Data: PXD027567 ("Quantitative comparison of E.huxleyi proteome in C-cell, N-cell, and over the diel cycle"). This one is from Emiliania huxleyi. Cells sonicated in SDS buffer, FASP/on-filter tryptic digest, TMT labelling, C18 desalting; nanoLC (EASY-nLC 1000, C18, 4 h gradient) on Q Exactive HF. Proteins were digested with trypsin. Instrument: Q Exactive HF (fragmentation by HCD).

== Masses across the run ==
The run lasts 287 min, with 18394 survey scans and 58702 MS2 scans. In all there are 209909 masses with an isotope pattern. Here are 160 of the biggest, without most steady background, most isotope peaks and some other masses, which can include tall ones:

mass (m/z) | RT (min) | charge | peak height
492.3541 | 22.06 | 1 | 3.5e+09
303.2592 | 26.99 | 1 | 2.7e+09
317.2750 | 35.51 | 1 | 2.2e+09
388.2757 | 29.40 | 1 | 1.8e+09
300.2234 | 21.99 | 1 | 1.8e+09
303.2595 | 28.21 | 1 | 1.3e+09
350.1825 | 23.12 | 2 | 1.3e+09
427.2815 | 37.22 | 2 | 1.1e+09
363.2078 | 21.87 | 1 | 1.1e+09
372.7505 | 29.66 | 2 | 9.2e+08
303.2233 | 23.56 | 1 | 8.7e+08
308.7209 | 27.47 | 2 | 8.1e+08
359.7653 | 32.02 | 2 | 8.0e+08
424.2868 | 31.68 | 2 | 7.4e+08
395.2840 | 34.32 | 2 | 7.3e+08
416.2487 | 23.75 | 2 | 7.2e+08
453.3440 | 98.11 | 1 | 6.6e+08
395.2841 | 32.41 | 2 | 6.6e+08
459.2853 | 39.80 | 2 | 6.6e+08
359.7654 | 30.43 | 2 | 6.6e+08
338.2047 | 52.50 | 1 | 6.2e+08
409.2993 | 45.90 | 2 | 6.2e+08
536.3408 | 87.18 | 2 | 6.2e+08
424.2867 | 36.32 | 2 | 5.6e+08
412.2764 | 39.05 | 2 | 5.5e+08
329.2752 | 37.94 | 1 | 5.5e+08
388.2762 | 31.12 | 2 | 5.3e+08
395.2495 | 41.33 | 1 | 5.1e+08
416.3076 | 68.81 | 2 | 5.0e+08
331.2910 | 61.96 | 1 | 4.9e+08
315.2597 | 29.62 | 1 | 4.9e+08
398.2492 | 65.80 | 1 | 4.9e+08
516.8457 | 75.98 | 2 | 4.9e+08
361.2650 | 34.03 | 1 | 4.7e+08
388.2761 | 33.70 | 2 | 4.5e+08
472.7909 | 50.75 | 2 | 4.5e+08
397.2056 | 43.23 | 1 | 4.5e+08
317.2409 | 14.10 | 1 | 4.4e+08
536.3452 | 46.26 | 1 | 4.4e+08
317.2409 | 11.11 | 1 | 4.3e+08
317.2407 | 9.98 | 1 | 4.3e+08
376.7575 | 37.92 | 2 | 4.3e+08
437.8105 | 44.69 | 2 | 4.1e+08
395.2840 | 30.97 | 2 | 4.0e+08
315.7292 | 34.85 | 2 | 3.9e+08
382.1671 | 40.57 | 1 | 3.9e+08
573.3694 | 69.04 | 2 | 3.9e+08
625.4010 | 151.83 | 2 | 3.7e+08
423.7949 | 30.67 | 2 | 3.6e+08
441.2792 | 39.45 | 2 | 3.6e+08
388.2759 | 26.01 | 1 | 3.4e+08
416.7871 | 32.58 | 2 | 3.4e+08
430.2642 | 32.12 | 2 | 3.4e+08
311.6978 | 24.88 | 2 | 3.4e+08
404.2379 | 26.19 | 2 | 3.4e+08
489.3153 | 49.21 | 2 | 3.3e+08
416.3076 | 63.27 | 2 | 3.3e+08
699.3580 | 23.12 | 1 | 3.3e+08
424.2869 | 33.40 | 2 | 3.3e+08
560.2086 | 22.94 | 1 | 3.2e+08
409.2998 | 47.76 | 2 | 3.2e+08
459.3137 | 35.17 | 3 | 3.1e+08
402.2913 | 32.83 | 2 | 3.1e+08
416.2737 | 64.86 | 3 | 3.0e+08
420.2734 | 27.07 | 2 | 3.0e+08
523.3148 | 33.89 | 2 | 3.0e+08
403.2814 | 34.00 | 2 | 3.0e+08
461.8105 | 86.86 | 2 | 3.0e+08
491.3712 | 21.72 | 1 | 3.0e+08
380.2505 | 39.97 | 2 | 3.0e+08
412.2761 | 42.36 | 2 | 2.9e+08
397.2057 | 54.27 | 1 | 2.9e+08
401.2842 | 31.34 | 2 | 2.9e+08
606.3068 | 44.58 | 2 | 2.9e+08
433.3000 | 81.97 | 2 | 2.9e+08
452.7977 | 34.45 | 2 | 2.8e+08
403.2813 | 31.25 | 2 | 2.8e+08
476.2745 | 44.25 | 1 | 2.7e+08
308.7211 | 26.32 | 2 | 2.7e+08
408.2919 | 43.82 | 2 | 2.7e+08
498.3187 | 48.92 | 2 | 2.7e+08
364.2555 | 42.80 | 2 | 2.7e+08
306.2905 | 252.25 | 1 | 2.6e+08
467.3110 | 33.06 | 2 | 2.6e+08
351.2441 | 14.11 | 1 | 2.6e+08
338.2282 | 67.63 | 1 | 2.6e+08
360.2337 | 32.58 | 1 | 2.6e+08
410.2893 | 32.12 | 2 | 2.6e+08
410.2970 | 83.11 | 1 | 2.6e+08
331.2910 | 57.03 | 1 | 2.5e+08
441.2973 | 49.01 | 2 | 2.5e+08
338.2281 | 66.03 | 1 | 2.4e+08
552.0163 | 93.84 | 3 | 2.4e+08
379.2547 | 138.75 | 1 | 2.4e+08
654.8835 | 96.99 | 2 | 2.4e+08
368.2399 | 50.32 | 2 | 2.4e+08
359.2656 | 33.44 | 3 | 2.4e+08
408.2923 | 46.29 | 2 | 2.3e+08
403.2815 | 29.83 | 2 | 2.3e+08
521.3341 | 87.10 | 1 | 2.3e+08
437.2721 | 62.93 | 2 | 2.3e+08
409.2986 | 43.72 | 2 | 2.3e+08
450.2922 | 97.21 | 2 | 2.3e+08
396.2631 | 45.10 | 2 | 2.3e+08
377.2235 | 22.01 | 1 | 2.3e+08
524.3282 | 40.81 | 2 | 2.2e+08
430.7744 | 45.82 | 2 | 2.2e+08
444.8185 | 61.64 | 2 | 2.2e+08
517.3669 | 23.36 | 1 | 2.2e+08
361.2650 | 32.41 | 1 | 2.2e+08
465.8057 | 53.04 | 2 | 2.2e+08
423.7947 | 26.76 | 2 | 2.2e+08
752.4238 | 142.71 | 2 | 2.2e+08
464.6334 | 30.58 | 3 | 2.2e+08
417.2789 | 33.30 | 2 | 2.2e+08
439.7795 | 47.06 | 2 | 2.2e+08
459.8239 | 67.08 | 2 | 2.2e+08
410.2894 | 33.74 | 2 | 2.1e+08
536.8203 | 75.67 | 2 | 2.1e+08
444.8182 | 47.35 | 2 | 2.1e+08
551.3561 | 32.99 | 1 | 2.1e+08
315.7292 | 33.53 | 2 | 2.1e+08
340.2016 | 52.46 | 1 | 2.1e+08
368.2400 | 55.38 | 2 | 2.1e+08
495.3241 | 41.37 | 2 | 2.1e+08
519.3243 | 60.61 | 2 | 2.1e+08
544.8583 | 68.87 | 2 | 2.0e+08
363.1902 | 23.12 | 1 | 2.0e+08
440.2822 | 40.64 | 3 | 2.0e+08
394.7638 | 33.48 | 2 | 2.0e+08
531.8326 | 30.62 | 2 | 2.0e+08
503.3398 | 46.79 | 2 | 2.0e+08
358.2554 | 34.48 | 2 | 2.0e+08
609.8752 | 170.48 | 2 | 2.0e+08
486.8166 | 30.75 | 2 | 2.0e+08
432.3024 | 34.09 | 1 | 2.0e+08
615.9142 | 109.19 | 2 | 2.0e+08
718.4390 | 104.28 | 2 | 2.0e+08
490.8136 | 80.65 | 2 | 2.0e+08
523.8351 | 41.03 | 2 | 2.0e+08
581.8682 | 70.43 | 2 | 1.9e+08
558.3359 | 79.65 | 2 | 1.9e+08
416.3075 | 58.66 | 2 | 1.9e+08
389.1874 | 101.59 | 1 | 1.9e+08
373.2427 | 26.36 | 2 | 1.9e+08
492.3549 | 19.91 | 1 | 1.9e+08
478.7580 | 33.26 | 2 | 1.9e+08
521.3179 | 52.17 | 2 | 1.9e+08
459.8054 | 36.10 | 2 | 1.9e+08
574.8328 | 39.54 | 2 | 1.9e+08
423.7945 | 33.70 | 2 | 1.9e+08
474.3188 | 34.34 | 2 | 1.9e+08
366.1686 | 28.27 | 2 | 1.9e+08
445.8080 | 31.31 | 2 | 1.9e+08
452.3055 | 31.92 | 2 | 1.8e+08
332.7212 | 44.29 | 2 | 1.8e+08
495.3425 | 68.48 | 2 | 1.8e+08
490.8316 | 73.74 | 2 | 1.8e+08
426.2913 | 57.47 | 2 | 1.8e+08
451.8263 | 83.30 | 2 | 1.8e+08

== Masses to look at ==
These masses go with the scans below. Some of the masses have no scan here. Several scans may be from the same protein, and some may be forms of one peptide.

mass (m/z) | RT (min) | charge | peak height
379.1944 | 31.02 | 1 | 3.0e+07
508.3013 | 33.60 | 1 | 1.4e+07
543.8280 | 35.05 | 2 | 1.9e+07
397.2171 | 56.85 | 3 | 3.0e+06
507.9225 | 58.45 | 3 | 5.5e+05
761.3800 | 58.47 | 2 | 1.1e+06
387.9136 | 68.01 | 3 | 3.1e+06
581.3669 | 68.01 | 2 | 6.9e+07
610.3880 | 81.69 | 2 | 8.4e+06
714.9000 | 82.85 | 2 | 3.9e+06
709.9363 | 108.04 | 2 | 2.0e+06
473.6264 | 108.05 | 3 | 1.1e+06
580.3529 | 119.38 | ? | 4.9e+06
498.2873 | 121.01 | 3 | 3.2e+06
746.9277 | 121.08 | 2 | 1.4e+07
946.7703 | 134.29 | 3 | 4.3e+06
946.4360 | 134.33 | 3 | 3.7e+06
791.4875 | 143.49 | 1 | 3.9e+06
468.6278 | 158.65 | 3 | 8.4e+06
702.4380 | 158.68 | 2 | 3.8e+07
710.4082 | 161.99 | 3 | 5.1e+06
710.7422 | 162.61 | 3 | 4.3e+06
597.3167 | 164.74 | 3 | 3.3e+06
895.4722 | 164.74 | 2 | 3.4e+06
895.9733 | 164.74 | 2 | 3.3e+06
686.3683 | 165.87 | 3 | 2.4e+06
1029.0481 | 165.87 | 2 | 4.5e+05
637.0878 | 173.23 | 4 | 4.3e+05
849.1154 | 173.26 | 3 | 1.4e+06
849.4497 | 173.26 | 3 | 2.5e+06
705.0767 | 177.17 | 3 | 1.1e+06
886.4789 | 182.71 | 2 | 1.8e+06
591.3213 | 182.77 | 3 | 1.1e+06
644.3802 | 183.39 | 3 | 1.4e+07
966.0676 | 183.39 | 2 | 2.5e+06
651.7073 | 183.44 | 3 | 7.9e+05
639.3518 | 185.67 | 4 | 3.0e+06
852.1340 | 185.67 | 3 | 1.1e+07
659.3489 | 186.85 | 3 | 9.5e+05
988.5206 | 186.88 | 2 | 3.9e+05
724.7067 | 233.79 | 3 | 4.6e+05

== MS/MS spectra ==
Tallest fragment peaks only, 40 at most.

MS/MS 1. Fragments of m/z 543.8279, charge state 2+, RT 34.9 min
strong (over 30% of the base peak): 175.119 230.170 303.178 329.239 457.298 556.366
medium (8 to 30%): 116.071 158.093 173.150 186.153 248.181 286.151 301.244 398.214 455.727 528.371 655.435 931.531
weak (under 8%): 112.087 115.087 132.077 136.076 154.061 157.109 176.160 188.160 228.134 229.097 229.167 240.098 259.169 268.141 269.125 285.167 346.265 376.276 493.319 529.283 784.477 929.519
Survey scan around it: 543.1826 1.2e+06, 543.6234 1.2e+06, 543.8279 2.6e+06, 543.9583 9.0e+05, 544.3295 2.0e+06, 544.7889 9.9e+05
First choice: [TMT6plex]-VQVVEQR
Confidence: 99%
What each peak is:
  112.087 Imm-R-NH3
  157.109 y1-H2O
  158.093 y1-NH3
  175.119 y1
  228.134 internal-QV
  230.170 intact tag
  285.167 y2-H2O
  286.151 y2-NH3
  301.244 a1
  303.178 y2
  329.239 b1
  457.298 b2
  528.371 a3
  556.366 b3
  655.435 b4
  784.477 b5

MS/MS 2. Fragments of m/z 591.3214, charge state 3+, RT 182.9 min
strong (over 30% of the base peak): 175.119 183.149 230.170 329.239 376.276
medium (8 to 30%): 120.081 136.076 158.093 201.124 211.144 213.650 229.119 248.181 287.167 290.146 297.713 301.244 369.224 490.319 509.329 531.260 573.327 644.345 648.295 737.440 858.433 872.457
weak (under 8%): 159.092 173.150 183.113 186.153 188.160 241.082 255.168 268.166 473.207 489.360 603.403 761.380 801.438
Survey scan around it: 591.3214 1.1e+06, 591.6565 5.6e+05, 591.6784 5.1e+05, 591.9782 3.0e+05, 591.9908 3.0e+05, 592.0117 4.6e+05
First choice: [TMT6plex]-VPM[Oxidation]IDLPLGATEDR
Confidence: 99%
What each peak is:
  158.093 y1-NH3
  175.119 y1
  230.170 intact tag
  268.166 internal-PLG
  290.146 y2
  301.244 a1
  329.239 b1
  473.207 internal-PM[Oxidation]ID
  509.329 b3-CH4SO
  573.327 b3
  648.295 y6
  737.440 b5-CH4SO
  761.380 y7
  801.438 b5
  858.433 y8

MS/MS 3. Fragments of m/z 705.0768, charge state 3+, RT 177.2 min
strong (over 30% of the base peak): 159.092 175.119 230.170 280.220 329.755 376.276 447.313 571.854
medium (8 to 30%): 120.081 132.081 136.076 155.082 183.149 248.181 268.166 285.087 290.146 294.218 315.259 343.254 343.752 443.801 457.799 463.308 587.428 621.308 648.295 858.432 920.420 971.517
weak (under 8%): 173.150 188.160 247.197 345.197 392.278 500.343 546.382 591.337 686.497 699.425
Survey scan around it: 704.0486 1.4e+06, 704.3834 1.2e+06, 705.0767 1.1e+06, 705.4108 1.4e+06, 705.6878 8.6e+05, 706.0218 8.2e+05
Relative to scan 2, the neutral mass is about 341.27 Da heavier. The peaks in common include scan 2's y1, y2, y6 and y8.
First choice: [TMT6plex]-K[TMT6plex]VPMIDLPLGATEDR
Confidence: 99%
What each peak is:
  175.119 y1
  230.170 intact tag
  268.166 internal-PLG
  290.146 y2
  294.218 b1^2+
  343.752 b2^2+
  392.278 b3^2+
  457.799 b4^2+
  571.854 b6^2+
  587.428 b1
  648.295 y6
  686.497 b2
  858.432 y8
  971.517 y9

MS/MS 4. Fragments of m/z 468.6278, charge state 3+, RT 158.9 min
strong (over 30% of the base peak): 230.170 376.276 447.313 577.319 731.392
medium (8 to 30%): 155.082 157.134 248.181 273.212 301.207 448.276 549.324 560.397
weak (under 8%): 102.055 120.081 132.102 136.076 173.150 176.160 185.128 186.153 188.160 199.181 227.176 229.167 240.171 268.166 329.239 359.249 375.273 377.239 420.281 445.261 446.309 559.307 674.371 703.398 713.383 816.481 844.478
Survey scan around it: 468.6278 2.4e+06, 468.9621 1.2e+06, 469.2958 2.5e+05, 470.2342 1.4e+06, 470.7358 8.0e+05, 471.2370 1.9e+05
First choice: [TMT6plex]-AFEPGLLAK[TMT6plex]
Confidence: 99%
What each peak is:
  102.055 Imm-E
  120.081 Imm-F
  155.082 internal-PG
  157.134 internal-LA-CO
  185.128 internal-LA
  199.181 internal-LL-CO
  227.176 internal-LL
  230.170 intact tag
  268.166 internal-PGL
  273.212 a1
  301.207 b1
  359.249 y1-NH3
  376.276 y1
  420.281 a2
  447.313 y2
  448.276 b2
  549.324 a3
  559.307 b3-H2O
  560.397 y3
  577.319 b3
  674.371 b4
  703.398 a5
  713.383 b5-H2O
  731.392 b5
  816.481 a6
  844.478 b6

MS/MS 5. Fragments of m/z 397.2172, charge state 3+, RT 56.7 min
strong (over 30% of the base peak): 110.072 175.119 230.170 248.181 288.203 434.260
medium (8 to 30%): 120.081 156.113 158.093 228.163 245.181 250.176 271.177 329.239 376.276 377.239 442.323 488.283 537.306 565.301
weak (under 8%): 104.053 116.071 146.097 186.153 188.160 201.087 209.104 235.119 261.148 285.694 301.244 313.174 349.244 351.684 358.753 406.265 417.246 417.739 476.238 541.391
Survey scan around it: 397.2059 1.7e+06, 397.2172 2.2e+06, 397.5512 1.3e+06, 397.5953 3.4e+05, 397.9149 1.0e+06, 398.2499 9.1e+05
First choice: [TMT6plex]-FGMHAEIR
Confidence: 99%
What each peak is:
  104.053 Imm-M
  110.072 Imm-H
  120.081 Imm-F
  158.093 y1-NH3
  175.119 y1
  201.087 internal-AE
  209.104 internal-HA
  230.170 intact tag
  271.177 y2-NH3
  288.203 y2
  313.174 y5^2+
  349.244 a1
  351.684 b4^2+
  377.239 b1
  406.265 a2
  417.246 y3
  434.260 b2
  488.283 y4
  537.306 a3
  565.301 b3

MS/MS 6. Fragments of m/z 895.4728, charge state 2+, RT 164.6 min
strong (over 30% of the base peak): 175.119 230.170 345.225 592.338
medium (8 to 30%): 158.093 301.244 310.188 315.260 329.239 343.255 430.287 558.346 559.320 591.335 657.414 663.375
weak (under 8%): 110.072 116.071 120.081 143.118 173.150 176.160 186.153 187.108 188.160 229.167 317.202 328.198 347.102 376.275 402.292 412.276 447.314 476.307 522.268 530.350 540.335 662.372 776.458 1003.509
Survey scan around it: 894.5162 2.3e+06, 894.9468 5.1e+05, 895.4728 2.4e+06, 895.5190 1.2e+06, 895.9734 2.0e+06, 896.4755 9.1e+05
First choice: [TMT6plex]-ISQVC[Carbamidomethyl]GELDVDGLR
Confidence: 99%
What each peak is:
  158.093 y1-NH3
  175.119 y1
  230.170 intact tag
  315.260 a1
  328.198 y3-NH3
  343.255 b1
  345.225 y3
  347.102 internal-C[Carbamidomethyl]GE
  402.292 a2
  412.276 b2-H2O
  430.287 b2
  530.350 a3
  540.335 b3-H2O
  558.346 b3
  559.320 y5
  657.414 b4
  1003.509 b7

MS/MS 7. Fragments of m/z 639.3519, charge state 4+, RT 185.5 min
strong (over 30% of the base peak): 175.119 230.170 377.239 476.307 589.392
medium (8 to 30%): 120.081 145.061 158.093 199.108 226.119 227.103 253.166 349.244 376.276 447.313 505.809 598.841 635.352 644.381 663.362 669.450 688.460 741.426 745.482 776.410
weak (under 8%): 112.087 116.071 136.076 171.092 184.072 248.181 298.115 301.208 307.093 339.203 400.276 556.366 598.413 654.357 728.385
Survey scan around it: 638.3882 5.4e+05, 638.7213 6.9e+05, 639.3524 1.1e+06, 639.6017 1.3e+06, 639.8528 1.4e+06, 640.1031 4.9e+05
First choice: [TMT6plex]-FVLVGSGNPEEGELRPQLLDR
Confidence: 99%
What each peak is:
  112.087 Imm-R-NH3
  120.081 Imm-F
  145.061 internal-GS
  158.093 y1-NH3
  175.119 y1
  199.108 internal-PE-CO
  226.119 internal-PQ
  227.103 internal-PE
  230.170 intact tag
  339.203 internal-PQL
  349.244 a1
  377.239 b1
  476.307 b2
  505.809 y8^2+
  589.392 b3
  598.841 y10^2+
  654.357 y11-H2O^2+
  663.362 y11^2+
  688.460 b4
  741.426 y6
  745.482 b5
  776.410 y13^2+

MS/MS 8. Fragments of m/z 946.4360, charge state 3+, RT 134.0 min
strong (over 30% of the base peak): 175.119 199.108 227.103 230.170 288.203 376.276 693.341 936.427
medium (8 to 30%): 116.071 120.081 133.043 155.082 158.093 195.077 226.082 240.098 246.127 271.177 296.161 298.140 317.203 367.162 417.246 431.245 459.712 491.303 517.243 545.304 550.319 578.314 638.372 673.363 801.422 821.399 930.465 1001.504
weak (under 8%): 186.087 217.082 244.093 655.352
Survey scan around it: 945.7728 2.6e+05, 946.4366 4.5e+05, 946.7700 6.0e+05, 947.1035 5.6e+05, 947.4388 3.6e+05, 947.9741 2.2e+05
First choice: [TMT6plex]-SNFDQDPEAC[Carbamidomethyl]LSENAEQQQELR
Confidence: 99%
What each peak is:
  120.081 Imm-F
  133.043 Imm-C(cam)
  158.093 y1-NH3
  175.119 y1
  186.087 internal-NA
  199.108 internal-PE-CO
  217.082 internal-SE
  227.103 internal-PE
  230.170 intact tag
  244.093 internal-DQ
  271.177 y2-NH3
  288.203 y2
  298.140 internal-PEA
  317.203 b1
  417.246 y3
  431.245 b2
  545.304 y4
  550.319 a3
  578.314 b3
  655.352 y5-H2O
  673.363 y5
  693.341 b4
  801.422 y6
  821.399 b5
  930.465 y7
  936.427 b6
  1001.504 y8

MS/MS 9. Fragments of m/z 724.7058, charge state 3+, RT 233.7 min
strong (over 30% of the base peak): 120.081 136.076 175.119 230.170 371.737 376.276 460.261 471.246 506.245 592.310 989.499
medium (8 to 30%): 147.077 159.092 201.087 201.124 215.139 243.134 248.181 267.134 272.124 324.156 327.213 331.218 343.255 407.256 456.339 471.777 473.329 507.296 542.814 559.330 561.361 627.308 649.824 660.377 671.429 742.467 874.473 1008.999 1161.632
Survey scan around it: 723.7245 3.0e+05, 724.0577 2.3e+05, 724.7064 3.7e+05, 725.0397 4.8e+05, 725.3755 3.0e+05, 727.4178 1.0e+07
First choice: [TMT6plex]-TEVTVDDIEAVITSC[Carbamidomethyl]LR with a sodium ion in place of a proton (+21.982 Da); the site is not settled
Confidence: 40%
What each peak is:
  175.119 y1
  230.170 intact tag
  331.218 b1
  460.261 b2
  559.330 b3
  592.310 y10^2+
  649.824 y11^2+
  660.377 b4
  874.473 b6
  989.499 b7

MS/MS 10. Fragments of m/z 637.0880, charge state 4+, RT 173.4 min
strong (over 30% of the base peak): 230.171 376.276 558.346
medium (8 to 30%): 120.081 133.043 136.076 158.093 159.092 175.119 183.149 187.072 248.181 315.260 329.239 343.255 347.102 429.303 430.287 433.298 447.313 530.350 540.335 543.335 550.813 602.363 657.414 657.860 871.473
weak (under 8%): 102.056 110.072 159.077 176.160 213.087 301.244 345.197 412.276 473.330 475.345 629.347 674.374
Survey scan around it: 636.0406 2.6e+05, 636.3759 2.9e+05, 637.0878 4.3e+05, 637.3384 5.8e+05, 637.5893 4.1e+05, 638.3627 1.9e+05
Against scan 6, this peptide measures about 755.39 Da heavier. The peaks in common include scan 6's b1, b2, b3, b4 and y1.
First choice: [TMT6plex]-ISQVC[Carbamidomethyl]GELDVDGLRGDIVTNR
Confidence: 90%
What each peak is:
  102.056 Imm-E
  133.043 Imm-C(cam)
  158.093 y1-NH3
  175.119 y1
  230.171 intact tag
  315.260 a1
  343.255 b1
  347.102 internal-C[Carbamidomethyl]GE
  412.276 b2-H2O
  430.287 b2
  530.350 a3
  540.335 b3-H2O
  550.813 y10^2+
  558.346 b3
  602.363 y5
  657.414 b4
  657.860 y12^2+

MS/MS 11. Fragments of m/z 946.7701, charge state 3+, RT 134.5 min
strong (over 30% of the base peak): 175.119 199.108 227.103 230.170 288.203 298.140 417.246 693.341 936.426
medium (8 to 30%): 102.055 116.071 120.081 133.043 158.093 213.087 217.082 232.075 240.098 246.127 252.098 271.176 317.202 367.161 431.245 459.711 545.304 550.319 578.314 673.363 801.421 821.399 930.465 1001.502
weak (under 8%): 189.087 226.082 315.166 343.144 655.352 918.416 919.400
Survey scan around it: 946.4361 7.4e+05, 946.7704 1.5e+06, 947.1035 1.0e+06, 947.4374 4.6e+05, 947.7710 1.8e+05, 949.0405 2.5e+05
First choice: [TMT6plex]-SNFDQDPEAC[Carbamidomethyl]LSENAEQQQELR picked at isotope +1
Confidence: 99%
What each peak is:
  102.055 Imm-E
  120.081 Imm-F
  133.043 Imm-C(cam)
  158.093 y1-NH3
  175.119 y1
  189.087 internal-SE-CO
  199.108 internal-PE-CO
  213.087 internal-DP
  217.082 internal-SE
  227.103 internal-PE
  230.170 intact tag
  232.075 internal-AC[Carbamidomethyl]
  271.176 y2-NH3
  288.203 y2
  298.140 internal-PEA
  317.202 b1
  417.246 y3
  431.245 b2
  545.304 y4
  550.319 a3
  578.314 b3
  655.352 y5-H2O
  673.363 y5
  693.341 b4
  801.421 y6
  821.399 b5
  918.416 b6-H2O
  919.400 b6-NH3
  930.465 y7
  936.426 b6
  1001.502 y8

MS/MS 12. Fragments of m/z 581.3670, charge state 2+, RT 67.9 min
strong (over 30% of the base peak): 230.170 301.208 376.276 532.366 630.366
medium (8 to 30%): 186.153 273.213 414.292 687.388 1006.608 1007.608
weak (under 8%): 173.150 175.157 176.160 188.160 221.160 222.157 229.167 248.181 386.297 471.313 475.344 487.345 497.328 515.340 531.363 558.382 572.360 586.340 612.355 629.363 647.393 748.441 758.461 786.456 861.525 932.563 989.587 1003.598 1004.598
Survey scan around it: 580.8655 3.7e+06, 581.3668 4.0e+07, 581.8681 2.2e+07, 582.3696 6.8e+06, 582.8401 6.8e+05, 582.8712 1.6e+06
First choice: [TMT6plex]-ALTDGVK[TMT6plex]
Confidence: 99%
What each peak is:
  230.170 intact tag
  273.213 a1
  301.208 b1
  376.276 y1
  386.297 a2
  414.292 b2
  475.344 y2
  487.345 a3
  497.328 b3-H2O
  515.340 b3
  532.366 y3
  572.360 p-H2O^2+
  612.355 b4-H2O
  630.366 b4
  647.393 y4
  687.388 b5
  748.441 y5
  758.461 a6
  786.456 b6
  861.525 y6

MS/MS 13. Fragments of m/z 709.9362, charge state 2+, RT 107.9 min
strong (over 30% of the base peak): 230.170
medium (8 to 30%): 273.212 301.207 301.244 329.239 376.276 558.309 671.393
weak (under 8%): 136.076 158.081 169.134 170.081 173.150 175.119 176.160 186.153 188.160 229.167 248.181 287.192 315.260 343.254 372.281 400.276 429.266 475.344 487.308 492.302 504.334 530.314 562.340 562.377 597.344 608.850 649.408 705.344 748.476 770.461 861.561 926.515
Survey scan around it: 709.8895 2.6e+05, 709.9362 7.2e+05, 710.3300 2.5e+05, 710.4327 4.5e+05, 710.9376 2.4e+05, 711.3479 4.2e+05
First choice: [TMT6plex]-AQELVSSVK[TMT6plex]
Confidence: 99%
What each peak is:
  230.170 intact tag
  273.212 a1
  301.207 b1
  376.276 y1
  429.266 b2
  475.344 y2
  530.314 a3
  558.309 b3
  562.377 y3
  649.408 y4
  671.393 b4
  748.476 y5
  770.461 b5
  861.561 y6
  926.515 b7-H2O

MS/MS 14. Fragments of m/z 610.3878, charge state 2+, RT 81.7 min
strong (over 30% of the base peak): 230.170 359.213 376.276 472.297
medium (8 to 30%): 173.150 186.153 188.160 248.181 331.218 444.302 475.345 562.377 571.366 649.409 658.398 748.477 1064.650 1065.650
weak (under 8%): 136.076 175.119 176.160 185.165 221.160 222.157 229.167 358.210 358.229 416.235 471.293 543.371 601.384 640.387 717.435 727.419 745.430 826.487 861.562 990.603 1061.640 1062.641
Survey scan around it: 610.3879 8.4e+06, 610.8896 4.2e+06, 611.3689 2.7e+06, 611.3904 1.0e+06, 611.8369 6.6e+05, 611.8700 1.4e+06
Compared with scan 13, this peptide measures about 199.10 Da lighter. The peaks in common include that scan's y1, y2, y3, y4, y5 and y6. Shifted by that mass: scan 13's b3 to 359.213 (b1 here), b4 to 472.297 (b2 here), b5 to 571.366 (b3 here).
First choice: [TMT6plex]-ELVSSVK[TMT6plex]
Confidence: 99%
What each peak is:
  230.170 intact tag
  331.218 a1
  359.213 b1
  376.276 y1
  444.302 a2
  472.297 b2
  475.345 y2
  543.371 a3
  562.377 y3
  571.366 b3
  601.384 p-H2O^2+
  640.387 b4-H2O
  649.409 y4
  658.398 b4
  717.435 a5
  727.419 b5-H2O
  745.430 b5
  748.477 y5
  826.487 b6-H2O
  861.562 y6

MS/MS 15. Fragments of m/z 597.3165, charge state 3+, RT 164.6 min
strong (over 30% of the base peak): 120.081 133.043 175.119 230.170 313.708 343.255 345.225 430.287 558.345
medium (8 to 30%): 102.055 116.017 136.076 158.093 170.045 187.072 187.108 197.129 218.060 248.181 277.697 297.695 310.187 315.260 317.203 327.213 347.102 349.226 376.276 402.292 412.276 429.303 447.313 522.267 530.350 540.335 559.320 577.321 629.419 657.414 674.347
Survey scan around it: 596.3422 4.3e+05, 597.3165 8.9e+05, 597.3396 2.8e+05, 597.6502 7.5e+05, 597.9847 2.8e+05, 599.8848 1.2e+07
The same neutral mass as scan 6, in a different charge state and at about the same time. Recurring here: scan 6's b1, b2, b3, b4, y1, y3 and y5.
First choice: [TMT6plex]-ISQVC[Carbamidomethyl]GELDVDGLR
Confidence: 99%
What each peak is:
  102.055 Imm-E
  133.043 Imm-C(cam)
  158.093 y1-NH3
  175.119 y1
  187.072 internal-GE
  218.060 internal-C[Carbamidomethyl]G
  230.170 intact tag
  315.260 a1
  327.213 y3-H2O
  343.255 b1
  345.225 y3
  347.102 internal-C[Carbamidomethyl]GE
  402.292 a2
  412.276 b2-H2O
  430.287 b2
  530.350 a3
  540.335 b3-H2O
  558.345 b3
  559.320 y5
  629.419 a4
  657.414 b4
  674.347 y6

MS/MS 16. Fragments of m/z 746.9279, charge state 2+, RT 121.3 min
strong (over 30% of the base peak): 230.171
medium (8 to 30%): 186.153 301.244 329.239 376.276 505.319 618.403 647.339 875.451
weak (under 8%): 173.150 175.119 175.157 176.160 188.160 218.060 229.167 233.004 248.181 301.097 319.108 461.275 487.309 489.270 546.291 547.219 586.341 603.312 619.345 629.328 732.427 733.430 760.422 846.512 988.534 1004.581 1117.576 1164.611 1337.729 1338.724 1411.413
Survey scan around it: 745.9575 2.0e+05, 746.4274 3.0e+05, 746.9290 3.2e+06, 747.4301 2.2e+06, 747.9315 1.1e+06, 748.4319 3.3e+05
First choice: [TMT6plex]-VC[Carbamidomethyl]GTIDIEK[TMT6plex]
Confidence: 99%
What each peak is:
  218.060 internal-C[Carbamidomethyl]G
  230.171 intact tag
  301.097 internal-C[Carbamidomethyl]GT-H2O
  301.244 a1
  319.108 internal-C[Carbamidomethyl]GT
  329.239 b1
  376.276 y1
  461.275 a2
  487.309 y2-H2O
  489.270 b2
  505.319 y2
  546.291 b3
  618.403 y3
  619.345 a4
  629.328 b4-H2O
  647.339 b4
  732.427 a5
  733.430 y4
  760.422 b5
  846.512 y5
  875.451 b6
  988.534 b7
  1004.581 y7
  1117.576 b8
  1164.611 y8

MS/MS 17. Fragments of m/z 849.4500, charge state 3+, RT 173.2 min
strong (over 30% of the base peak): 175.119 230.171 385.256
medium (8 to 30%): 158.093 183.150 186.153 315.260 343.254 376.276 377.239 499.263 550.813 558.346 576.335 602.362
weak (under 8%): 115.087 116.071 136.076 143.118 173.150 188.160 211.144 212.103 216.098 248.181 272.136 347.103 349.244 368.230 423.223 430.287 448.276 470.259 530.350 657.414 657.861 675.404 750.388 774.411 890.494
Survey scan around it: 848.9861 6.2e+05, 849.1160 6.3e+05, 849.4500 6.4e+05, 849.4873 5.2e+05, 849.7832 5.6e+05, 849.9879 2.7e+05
First choice: [TMT6plex]-ISQVC[Carbamidomethyl]GELDVDGLRGDIVTNR picked at isotope +1
Confidence: 90%
What each peak is:
  158.093 y1-NH3
  175.119 y1
  230.171 intact tag
  272.136 y2-NH3
  315.260 a1
  343.254 b1
  347.103 internal-C[Carbamidomethyl]GE
  430.287 b2
  530.350 a3
  550.813 y10^2+
  558.346 b3
  602.362 y5
  657.414 b4
  657.861 y12^2+
  774.411 y7

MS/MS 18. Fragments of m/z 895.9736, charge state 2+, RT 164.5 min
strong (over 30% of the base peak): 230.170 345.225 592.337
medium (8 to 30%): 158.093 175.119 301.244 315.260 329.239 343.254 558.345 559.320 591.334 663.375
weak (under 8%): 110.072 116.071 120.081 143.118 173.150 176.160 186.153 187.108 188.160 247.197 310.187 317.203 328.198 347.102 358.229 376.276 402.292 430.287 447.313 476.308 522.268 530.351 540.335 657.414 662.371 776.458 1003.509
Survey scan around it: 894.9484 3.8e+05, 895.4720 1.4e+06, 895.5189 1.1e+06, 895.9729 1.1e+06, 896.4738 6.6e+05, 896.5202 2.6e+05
First choice: [TMT6plex]-ISQVC[Carbamidomethyl]GELDVDGLR picked at isotope +1
Confidence: 99%
What each peak is:
  158.093 y1-NH3
  175.119 y1
  230.170 intact tag
  315.260 a1
  328.198 y3-NH3
  343.254 b1
  345.225 y3
  347.102 internal-C[Carbamidomethyl]GE
  402.292 a2
  430.287 b2
  530.351 a3
  540.335 b3-H2O
  558.345 b3
  559.320 y5
  657.414 b4
  1003.509 b7

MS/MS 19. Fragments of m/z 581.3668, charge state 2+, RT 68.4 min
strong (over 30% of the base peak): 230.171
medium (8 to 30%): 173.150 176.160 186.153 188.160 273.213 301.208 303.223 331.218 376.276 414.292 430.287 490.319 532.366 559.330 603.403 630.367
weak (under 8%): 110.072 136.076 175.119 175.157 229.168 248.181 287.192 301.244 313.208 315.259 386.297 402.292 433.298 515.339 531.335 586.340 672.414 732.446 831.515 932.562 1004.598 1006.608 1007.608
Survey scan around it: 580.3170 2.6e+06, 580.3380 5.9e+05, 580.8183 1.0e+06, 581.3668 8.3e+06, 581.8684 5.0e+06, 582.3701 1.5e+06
The same precursor as scan 12. Shared peaks include that scan's b1, b2, b3, b4, y1 and y3.
First choice: [TMT6plex]-ALTDGVK[TMT6plex]
Confidence: 95%
What each peak is:
  230.171 intact tag
  273.213 a1
  301.208 b1
  376.276 y1
  386.297 a2
  414.292 b2
  515.339 b3
  532.366 y3
  630.367 b4

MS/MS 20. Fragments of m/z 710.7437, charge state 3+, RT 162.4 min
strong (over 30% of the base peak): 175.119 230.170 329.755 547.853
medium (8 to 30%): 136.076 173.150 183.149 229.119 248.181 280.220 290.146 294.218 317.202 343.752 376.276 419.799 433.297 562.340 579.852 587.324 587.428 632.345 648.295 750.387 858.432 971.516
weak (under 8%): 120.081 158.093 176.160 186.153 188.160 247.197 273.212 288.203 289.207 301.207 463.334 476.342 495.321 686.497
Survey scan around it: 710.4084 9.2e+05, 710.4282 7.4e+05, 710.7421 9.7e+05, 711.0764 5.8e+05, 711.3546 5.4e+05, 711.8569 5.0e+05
First choice: [TMT6plex]-K[TMT6plex]VPM[Oxidation]IDLPLGATEDR picked at isotope +1
Confidence: 98%
What each peak is:
  158.093 y1-NH3
  175.119 y1
  230.170 intact tag
  290.146 y2
  294.218 b1^2+
  343.752 b2^2+
  579.852 b6^2+
  587.428 b1
  648.295 y6
  686.497 b2
  858.432 y8
  971.516 y9

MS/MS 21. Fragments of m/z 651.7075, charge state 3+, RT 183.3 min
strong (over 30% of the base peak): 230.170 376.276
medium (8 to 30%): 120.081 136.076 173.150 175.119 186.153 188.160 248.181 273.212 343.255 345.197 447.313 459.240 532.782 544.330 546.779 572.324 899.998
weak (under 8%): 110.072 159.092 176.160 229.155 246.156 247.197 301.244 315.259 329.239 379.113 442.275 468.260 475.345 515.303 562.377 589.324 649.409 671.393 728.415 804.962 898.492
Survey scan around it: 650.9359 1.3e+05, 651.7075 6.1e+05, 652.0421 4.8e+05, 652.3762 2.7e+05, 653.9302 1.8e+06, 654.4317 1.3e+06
Compared with scan 13, the neutral mass is about 534.24 Da heavier. Recurring here: that scan's y1, y2, y3 and y4.
First choice: [TMT6plex]-DNIVAAQELVSSVK[TMT6plex] with a sodium ion in place of a proton (+21.982 Da); the site is not settled
Confidence: 90%
What each peak is:
  230.170 intact tag
  345.197 b1
  376.276 y1
  459.240 b2
  475.345 y2
  544.330 a3
  562.377 y3
  572.324 b3
  649.409 y4
  671.393 b4
  804.962 y13^2+

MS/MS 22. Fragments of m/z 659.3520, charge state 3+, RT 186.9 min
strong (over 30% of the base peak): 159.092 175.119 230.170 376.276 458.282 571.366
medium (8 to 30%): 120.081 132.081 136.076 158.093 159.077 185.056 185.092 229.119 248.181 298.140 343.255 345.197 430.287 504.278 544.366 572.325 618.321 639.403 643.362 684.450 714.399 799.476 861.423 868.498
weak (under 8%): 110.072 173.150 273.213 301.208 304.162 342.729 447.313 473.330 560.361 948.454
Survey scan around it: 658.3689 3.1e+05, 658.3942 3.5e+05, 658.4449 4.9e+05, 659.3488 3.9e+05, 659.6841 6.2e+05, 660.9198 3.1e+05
First choice: [TMT6plex]-DILLDSAASGWNTVER
Confidence: 99%
What each peak is:
  158.093 y1-NH3
  159.077 internal-SA
  159.092 Imm-W
  175.119 y1
  229.119 internal-LD
  230.170 intact tag
  304.162 y2
  345.197 b1
  430.287 a2
  458.282 b2
  504.278 y4
  571.366 b3
  618.321 y5
  684.450 b4
  799.476 b5
  861.423 y7
  868.498 b6-H2O
  948.454 y8

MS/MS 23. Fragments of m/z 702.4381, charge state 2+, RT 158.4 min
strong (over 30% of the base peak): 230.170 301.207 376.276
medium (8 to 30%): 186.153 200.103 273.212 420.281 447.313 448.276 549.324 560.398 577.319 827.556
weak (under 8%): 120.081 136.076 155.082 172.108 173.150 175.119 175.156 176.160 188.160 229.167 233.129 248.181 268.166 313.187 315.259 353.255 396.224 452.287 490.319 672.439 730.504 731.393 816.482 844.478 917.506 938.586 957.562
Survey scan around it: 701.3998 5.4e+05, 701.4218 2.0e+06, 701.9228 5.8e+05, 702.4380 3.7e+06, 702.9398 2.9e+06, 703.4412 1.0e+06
Same neutral mass as scan 4, at another charge. The peaks in common include scan 4's b1, b2, b3, b5, b6, y1, y2 and y3.
First choice: [TMT6plex]-AFEPGLLAK[TMT6plex]
Confidence: 99%
What each peak is:
  120.081 Imm-F
  155.082 internal-PG
  230.170 intact tag
  268.166 internal-PGL
  273.212 a1
  301.207 b1
  376.276 y1
  420.281 a2
  447.313 y2
  448.276 b2
  452.287 internal-PGLLA
  549.324 a3
  560.398 y3
  577.319 b3
  730.504 y5
  731.393 b5
  816.482 a6
  827.556 y6
  844.478 b6
  938.586 y7-H2O
  957.562 b7

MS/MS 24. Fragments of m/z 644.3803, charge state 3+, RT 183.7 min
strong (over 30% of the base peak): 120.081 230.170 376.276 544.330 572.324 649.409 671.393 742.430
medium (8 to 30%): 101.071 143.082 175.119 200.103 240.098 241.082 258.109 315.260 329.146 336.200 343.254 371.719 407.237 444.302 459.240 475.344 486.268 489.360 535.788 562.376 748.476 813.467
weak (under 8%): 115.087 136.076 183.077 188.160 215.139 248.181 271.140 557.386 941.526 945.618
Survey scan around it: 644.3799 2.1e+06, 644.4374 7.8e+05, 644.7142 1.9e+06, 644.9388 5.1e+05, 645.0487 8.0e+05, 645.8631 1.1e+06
Relative to scan 21, the neutral mass is about 21.98 Da lighter. Recurring here: scan 21's b2, b3, b4, y1, y2, y3 and y4.
First choice: [TMT6plex]-DNIVAAQELVSSVK[TMT6plex]
Confidence: 99%
What each peak is:
  101.071 Imm-Q
  115.087 internal-AA-CO
  143.082 internal-AA
  200.103 internal-AQ
  230.170 intact tag
  240.098 internal-QE-H2O
  258.109 internal-QE
  271.140 internal-AAQ
  329.146 internal-AQE
  376.276 y1
  459.240 b2
  475.344 y2
  544.330 a3
  562.376 y3
  572.324 b3
  649.409 y4
  671.393 b4
  742.430 b5
  748.476 y5
  813.467 b6
  941.526 b7

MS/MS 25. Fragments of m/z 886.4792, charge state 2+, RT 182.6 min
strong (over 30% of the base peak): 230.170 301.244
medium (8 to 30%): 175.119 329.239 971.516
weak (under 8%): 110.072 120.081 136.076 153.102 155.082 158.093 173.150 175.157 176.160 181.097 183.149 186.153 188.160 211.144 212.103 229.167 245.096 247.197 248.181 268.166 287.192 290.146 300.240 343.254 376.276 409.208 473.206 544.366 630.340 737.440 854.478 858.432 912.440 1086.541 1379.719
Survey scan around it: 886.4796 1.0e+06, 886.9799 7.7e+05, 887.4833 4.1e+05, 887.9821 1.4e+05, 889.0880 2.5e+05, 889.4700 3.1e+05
The same neutral mass as scan 2, at another charge and at about the same time. The peaks in common include that scan's b1, y1, y2 and y8.
First choice: [TMT6plex]-VPM[Oxidation]IDLPLGATEDR
Confidence: 90%
What each peak is:
  158.093 y1-NH3
  175.119 y1
  230.170 intact tag
  268.166 internal-PLG
  290.146 y2
  301.244 a1
  329.239 b1
  473.206 internal-PM[Oxidation]ID
  737.440 b5-CH4SO
  854.478 p-CH4SO^2+
  858.432 y8
  971.516 y9
  1086.541 y10
  1379.719 y13-CH4SO

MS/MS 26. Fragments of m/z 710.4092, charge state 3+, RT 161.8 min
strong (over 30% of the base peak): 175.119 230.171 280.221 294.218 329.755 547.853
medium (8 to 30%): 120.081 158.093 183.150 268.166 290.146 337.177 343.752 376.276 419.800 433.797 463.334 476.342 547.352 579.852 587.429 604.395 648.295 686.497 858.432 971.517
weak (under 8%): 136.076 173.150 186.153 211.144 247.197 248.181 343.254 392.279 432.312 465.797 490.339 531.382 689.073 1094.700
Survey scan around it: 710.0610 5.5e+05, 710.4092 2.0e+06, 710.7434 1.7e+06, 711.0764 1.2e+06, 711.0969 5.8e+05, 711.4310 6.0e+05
Against scan 3, the neutral mass is about 16.00 Da heavier. Shared peaks include that scan's b2, b2^2+, b3^2+, y1, y2, y6, y8 and y9. Shifted by that mass, divided by the ion's charge: that scan's b4^2+ to 465.797, b6^2+ to 579.852.
First choice: [TMT6plex]-K[TMT6plex]VPM[Oxidation]IDLPLGATEDR
Confidence: 99%
What each peak is:
  158.093 y1-NH3
  175.119 y1
  230.171 intact tag
  268.166 internal-PLG
  290.146 y2
  294.218 b1^2+
  343.752 b2^2+
  392.279 b3^2+
  465.797 b4^2+
  579.852 b6^2+
  587.429 b1
  648.295 y6
  686.497 b2
  689.073 p-CH4SO^3+
  858.432 y8
  971.517 y9
  1094.700 b6-CH4SO

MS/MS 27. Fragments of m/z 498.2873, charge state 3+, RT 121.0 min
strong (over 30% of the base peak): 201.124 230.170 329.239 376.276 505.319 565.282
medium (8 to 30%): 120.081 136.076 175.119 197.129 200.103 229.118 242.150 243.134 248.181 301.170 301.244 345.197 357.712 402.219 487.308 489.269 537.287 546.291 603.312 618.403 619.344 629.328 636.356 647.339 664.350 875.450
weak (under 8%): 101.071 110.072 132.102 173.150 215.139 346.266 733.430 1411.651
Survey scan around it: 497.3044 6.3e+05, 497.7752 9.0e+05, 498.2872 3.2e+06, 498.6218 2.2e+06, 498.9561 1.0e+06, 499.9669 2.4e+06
Same neutral mass as scan 16, in a different charge state and at about the same time. The peaks in common include that scan's b2, b3, b4, b6, y1, y2, y3 and y4.
First choice: [TMT6plex]-VC[Carbamidomethyl]GTIDIEK[TMT6plex]
Confidence: 99%
What each peak is:
  197.129 internal-TI-H2O
  201.124 internal-ID-CO
  215.139 internal-TI
  229.118 internal-ID
  230.170 intact tag
  243.134 internal-IE
  301.244 a1
  329.239 b1
  376.276 y1
  487.308 y2-H2O
  489.269 b2
  505.319 y2
  546.291 b3
  618.403 y3
  619.344 a4
  629.328 b4-H2O
  647.339 b4
  733.430 y4
  875.450 b6

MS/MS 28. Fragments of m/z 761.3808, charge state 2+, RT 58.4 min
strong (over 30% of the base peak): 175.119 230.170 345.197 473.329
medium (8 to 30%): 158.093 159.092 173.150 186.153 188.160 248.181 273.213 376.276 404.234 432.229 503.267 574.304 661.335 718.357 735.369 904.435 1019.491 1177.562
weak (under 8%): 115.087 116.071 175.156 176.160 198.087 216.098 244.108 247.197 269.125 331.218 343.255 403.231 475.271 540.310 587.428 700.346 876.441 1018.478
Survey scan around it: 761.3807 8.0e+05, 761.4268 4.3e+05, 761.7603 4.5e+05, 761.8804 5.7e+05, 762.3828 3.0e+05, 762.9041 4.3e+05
First choice: [TMT6plex]-DSAASGWNTVER
Confidence: 99%
What each peak is:
  158.093 y1-NH3
  159.092 Imm-W
  175.119 y1
  198.087 internal-NT-H2O
  216.098 internal-NT
  230.170 intact tag
  244.108 internal-GW
  345.197 b1
  403.231 y3
  404.234 a2
  432.229 b2
  475.271 a3
  503.267 b3
  574.304 b4
  661.335 b5
  700.346 b6-H2O
  718.357 b6
  876.441 a7
  904.435 b7
  1018.478 b8
  1019.491 y9
  1177.562 y11

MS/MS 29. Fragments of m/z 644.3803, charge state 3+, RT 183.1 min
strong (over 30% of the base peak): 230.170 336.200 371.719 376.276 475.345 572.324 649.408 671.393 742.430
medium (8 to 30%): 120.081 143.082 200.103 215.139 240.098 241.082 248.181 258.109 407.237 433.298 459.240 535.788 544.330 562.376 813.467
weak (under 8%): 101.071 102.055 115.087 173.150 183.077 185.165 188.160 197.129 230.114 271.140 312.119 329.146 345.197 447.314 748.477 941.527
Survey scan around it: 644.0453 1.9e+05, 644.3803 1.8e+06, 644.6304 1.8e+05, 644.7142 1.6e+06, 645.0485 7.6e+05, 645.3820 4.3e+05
Same precursor as scan 24. Recurring here: scan 24's b5, b6, b7, y1, y2, y3, y4 and y5.
First choice: [TMT6plex]-DNIVAAQELVSSVK[TMT6plex]
Confidence: 99%
What each peak is:
  101.071 Imm-Q
  102.055 Imm-E
  115.087 internal-AA-CO
  143.082 internal-AA
  200.103 internal-AQ
  230.114 internal-QE-CO
  230.170 intact tag
  240.098 internal-QE-H2O
  258.109 internal-QE
  271.140 internal-AAQ
  329.146 internal-AQE
  345.197 b1
  376.276 y1
  459.240 b2
  475.345 y2
  544.330 a3
  562.376 y3
  572.324 b3
  649.408 y4
  671.393 b4
  742.430 b5
  748.477 y5
  813.467 b6
  941.527 b7

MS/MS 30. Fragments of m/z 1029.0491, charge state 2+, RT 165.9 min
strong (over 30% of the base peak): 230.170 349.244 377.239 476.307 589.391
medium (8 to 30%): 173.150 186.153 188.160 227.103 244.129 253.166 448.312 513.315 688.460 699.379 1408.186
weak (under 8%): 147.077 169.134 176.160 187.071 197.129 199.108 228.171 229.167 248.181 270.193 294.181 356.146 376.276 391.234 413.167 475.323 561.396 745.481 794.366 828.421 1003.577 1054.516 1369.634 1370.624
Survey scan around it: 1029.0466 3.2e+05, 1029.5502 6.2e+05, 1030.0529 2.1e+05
Relative to scan 7, the neutral mass is about 497.29 Da lighter. Recurring here: that scan's b1, b2, b3, b4 and b5. Moved by the same mass: that scan's y6 to 244.129 (y2 here).
First choice: [TMT6plex]-FVLVGSGNPEEGELRPQ
Confidence: 99%
What each peak is:
  147.077 y1
  187.071 internal-EG
  227.103 y2-NH3
  230.170 intact tag
  244.129 y2
  270.193 internal-LR
  349.244 a1
  356.146 internal-PEE
  377.239 b1
  413.167 internal-PEEG
  448.312 a2
  476.307 b2
  513.315 y4
  561.396 a3
  589.391 b3
  688.460 b4
  699.379 y6
  745.481 b5
  828.421 y7
  1003.577 b8
  1054.516 y9
  1369.634 y13

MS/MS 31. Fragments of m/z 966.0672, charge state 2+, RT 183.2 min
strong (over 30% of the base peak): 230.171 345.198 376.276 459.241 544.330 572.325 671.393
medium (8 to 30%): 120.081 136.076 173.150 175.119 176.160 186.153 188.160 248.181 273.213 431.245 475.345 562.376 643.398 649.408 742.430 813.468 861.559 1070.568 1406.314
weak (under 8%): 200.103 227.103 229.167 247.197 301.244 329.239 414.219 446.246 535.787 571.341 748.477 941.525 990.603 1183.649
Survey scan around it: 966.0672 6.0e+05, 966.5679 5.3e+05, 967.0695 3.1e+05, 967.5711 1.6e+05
Same neutral mass as scan 24, at another charge and at about the same time. The peaks in common include scan 24's b5, b6, b7, y1, y2, y3, y4 and y5.
First choice: [TMT6plex]-DNIVAAQELVSSVK[TMT6plex]
Confidence: 99%
What each peak is:
  200.103 internal-AQ
  230.171 intact tag
  345.198 b1
  376.276 y1
  431.245 a2
  459.241 b2
  475.345 y2
  544.330 a3
  562.376 y3
  572.325 b3
  643.398 a4
  649.408 y4
  671.393 b4
  742.430 b5
  748.477 y5
  813.468 b6
  861.559 y6
  941.525 b7
  990.603 y7
  1070.568 b8
  1183.649 b9

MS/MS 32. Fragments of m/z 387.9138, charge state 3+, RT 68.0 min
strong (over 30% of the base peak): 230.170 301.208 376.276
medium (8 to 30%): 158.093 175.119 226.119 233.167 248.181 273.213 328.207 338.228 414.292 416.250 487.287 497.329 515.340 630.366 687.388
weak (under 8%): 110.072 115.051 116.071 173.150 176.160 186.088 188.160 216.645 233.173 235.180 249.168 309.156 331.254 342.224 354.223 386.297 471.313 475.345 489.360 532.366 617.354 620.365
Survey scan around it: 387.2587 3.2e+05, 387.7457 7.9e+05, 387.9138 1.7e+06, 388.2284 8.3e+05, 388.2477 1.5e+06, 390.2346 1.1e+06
Same neutral mass as scan 12, in a different charge state and at about the same time. Recurring here: that scan's b1, b2, b3, b4, b5, y1, y2 and y3.
First choice: [TMT6plex]-ALTDGVK[TMT6plex]
Confidence: 98%
What each peak is:
  230.170 intact tag
  273.213 a1
  301.208 b1
  376.276 y1
  386.297 a2
  414.292 b2
  475.345 y2
  497.329 b3-H2O
  515.340 b3
  532.366 y3
  630.366 b4
  687.388 b5

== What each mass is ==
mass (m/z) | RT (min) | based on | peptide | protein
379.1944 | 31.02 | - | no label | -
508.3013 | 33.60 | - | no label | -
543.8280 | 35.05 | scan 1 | [TMT6plex]-VQVVEQR | chlI
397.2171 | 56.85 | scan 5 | [TMT6plex]-FGMHAEIR | chlI
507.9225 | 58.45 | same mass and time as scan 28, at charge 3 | [TMT6plex]-DSAASGWNTVER | chlI
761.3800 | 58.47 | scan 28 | [TMT6plex]-DSAASGWNTVER | chlI
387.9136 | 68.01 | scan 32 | [TMT6plex]-ALTDGVK[TMT6plex] | chlI
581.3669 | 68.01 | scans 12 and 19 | [TMT6plex]-ALTDGVK[TMT6plex] | chlI
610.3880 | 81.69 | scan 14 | [TMT6plex]-ELVSSVK[TMT6plex] | chlI
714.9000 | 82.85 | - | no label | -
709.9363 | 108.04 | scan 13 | [TMT6plex]-AQELVSSVK[TMT6plex] | chlI
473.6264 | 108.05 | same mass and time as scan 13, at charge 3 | [TMT6plex]-AQELVSSVK[TMT6plex] | chlI
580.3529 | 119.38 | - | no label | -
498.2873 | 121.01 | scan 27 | [TMT6plex]-VC[Carbamidomethyl]GTIDIEK[TMT6plex] | chlI
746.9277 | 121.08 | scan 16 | [TMT6plex]-VC[Carbamidomethyl]GTIDIEK[TMT6plex] | chlI
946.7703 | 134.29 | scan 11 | [TMT6plex]-SNFDQDPEAC[Carbamidomethyl]LSENAEQQQELR picked at isotope +1 | chlI
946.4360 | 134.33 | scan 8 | [TMT6plex]-SNFDQDPEAC[Carbamidomethyl]LSENAEQQQELR | chlI
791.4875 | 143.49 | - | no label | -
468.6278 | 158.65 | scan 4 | [TMT6plex]-AFEPGLLAK[TMT6plex] | chlI
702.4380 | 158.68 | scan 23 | [TMT6plex]-AFEPGLLAK[TMT6plex] | chlI
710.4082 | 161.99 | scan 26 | [TMT6plex]-K[TMT6plex]VPM[Oxidation]IDLPLGATEDR | chlI
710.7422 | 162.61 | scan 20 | [TMT6plex]-K[TMT6plex]VPM[Oxidation]IDLPLGATEDR picked at isotope +1 | chlI
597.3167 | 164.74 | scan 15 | [TMT6plex]-ISQVC[Carbamidomethyl]GELDVDGLR | chlI
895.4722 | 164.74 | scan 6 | [TMT6plex]-ISQVC[Carbamidomethyl]GELDVDGLR | chlI
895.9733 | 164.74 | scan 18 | [TMT6plex]-ISQVC[Carbamidomethyl]GELDVDGLR picked at isotope +1 | chlI
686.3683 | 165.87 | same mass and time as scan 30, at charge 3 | [TMT6plex]-FVLVGSGNPEEGELRPQ | chlI
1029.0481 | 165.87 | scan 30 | [TMT6plex]-FVLVGSGNPEEGELRPQ | chlI
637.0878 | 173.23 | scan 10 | [TMT6plex]-ISQVC[Carbamidomethyl]GELDVDGLRGDIVTNR | chlI
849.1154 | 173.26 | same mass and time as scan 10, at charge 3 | [TMT6plex]-ISQVC[Carbamidomethyl]GELDVDGLRGDIVTNR | chlI
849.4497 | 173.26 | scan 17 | [TMT6plex]-ISQVC[Carbamidomethyl]GELDVDGLRGDIVTNR picked at isotope +1 | chlI
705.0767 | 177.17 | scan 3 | [TMT6plex]-K[TMT6plex]VPMIDLPLGATEDR | chlI
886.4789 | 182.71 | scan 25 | [TMT6plex]-VPM[Oxidation]IDLPLGATEDR | chlI
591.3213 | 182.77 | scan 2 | [TMT6plex]-VPM[Oxidation]IDLPLGATEDR | chlI
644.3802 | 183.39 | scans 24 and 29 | [TMT6plex]-DNIVAAQELVSSVK[TMT6plex] | chlI
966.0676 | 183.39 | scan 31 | [TMT6plex]-DNIVAAQELVSSVK[TMT6plex] | chlI
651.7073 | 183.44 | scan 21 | [TMT6plex]-DNIVAAQELVSSVK[TMT6plex] and a sodium ion in place of a proton (+21.982 Da), position not fixed by the fragments | chlI
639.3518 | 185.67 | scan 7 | [TMT6plex]-FVLVGSGNPEEGELRPQLLDR | chlI
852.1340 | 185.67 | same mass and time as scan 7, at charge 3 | [TMT6plex]-FVLVGSGNPEEGELRPQLLDR | chlI
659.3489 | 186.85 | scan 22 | [TMT6plex]-DILLDSAASGWNTVER | chlI
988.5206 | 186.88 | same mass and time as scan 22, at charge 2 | [TMT6plex]-DILLDSAASGWNTVER | chlI
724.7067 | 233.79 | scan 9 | [TMT6plex]-TEVTVDDIEAVITSC[Carbamidomethyl]LR + a sodium ion in place of a proton (+21.982 Da) (site open) (only a guess) | chlI, if the peptide is right

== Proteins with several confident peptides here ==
- Scans 1, 2, 3, 4, 5, 6, 7, 8, 10, 11, 12, 13, 14, 15, 16, 17, 18, 19, 20, 21, 22, 23, 24, 25, 26, 27, 28, 29, 30, 31 and 32: 17 peptides of Mg-protoporphyrin IX chelatase (chlI, Q4G388). These scans cover residues 104-143, 163-178, 189-217, 226-268 and 277-297 of its 351 residues. Scan 9 may belong here too.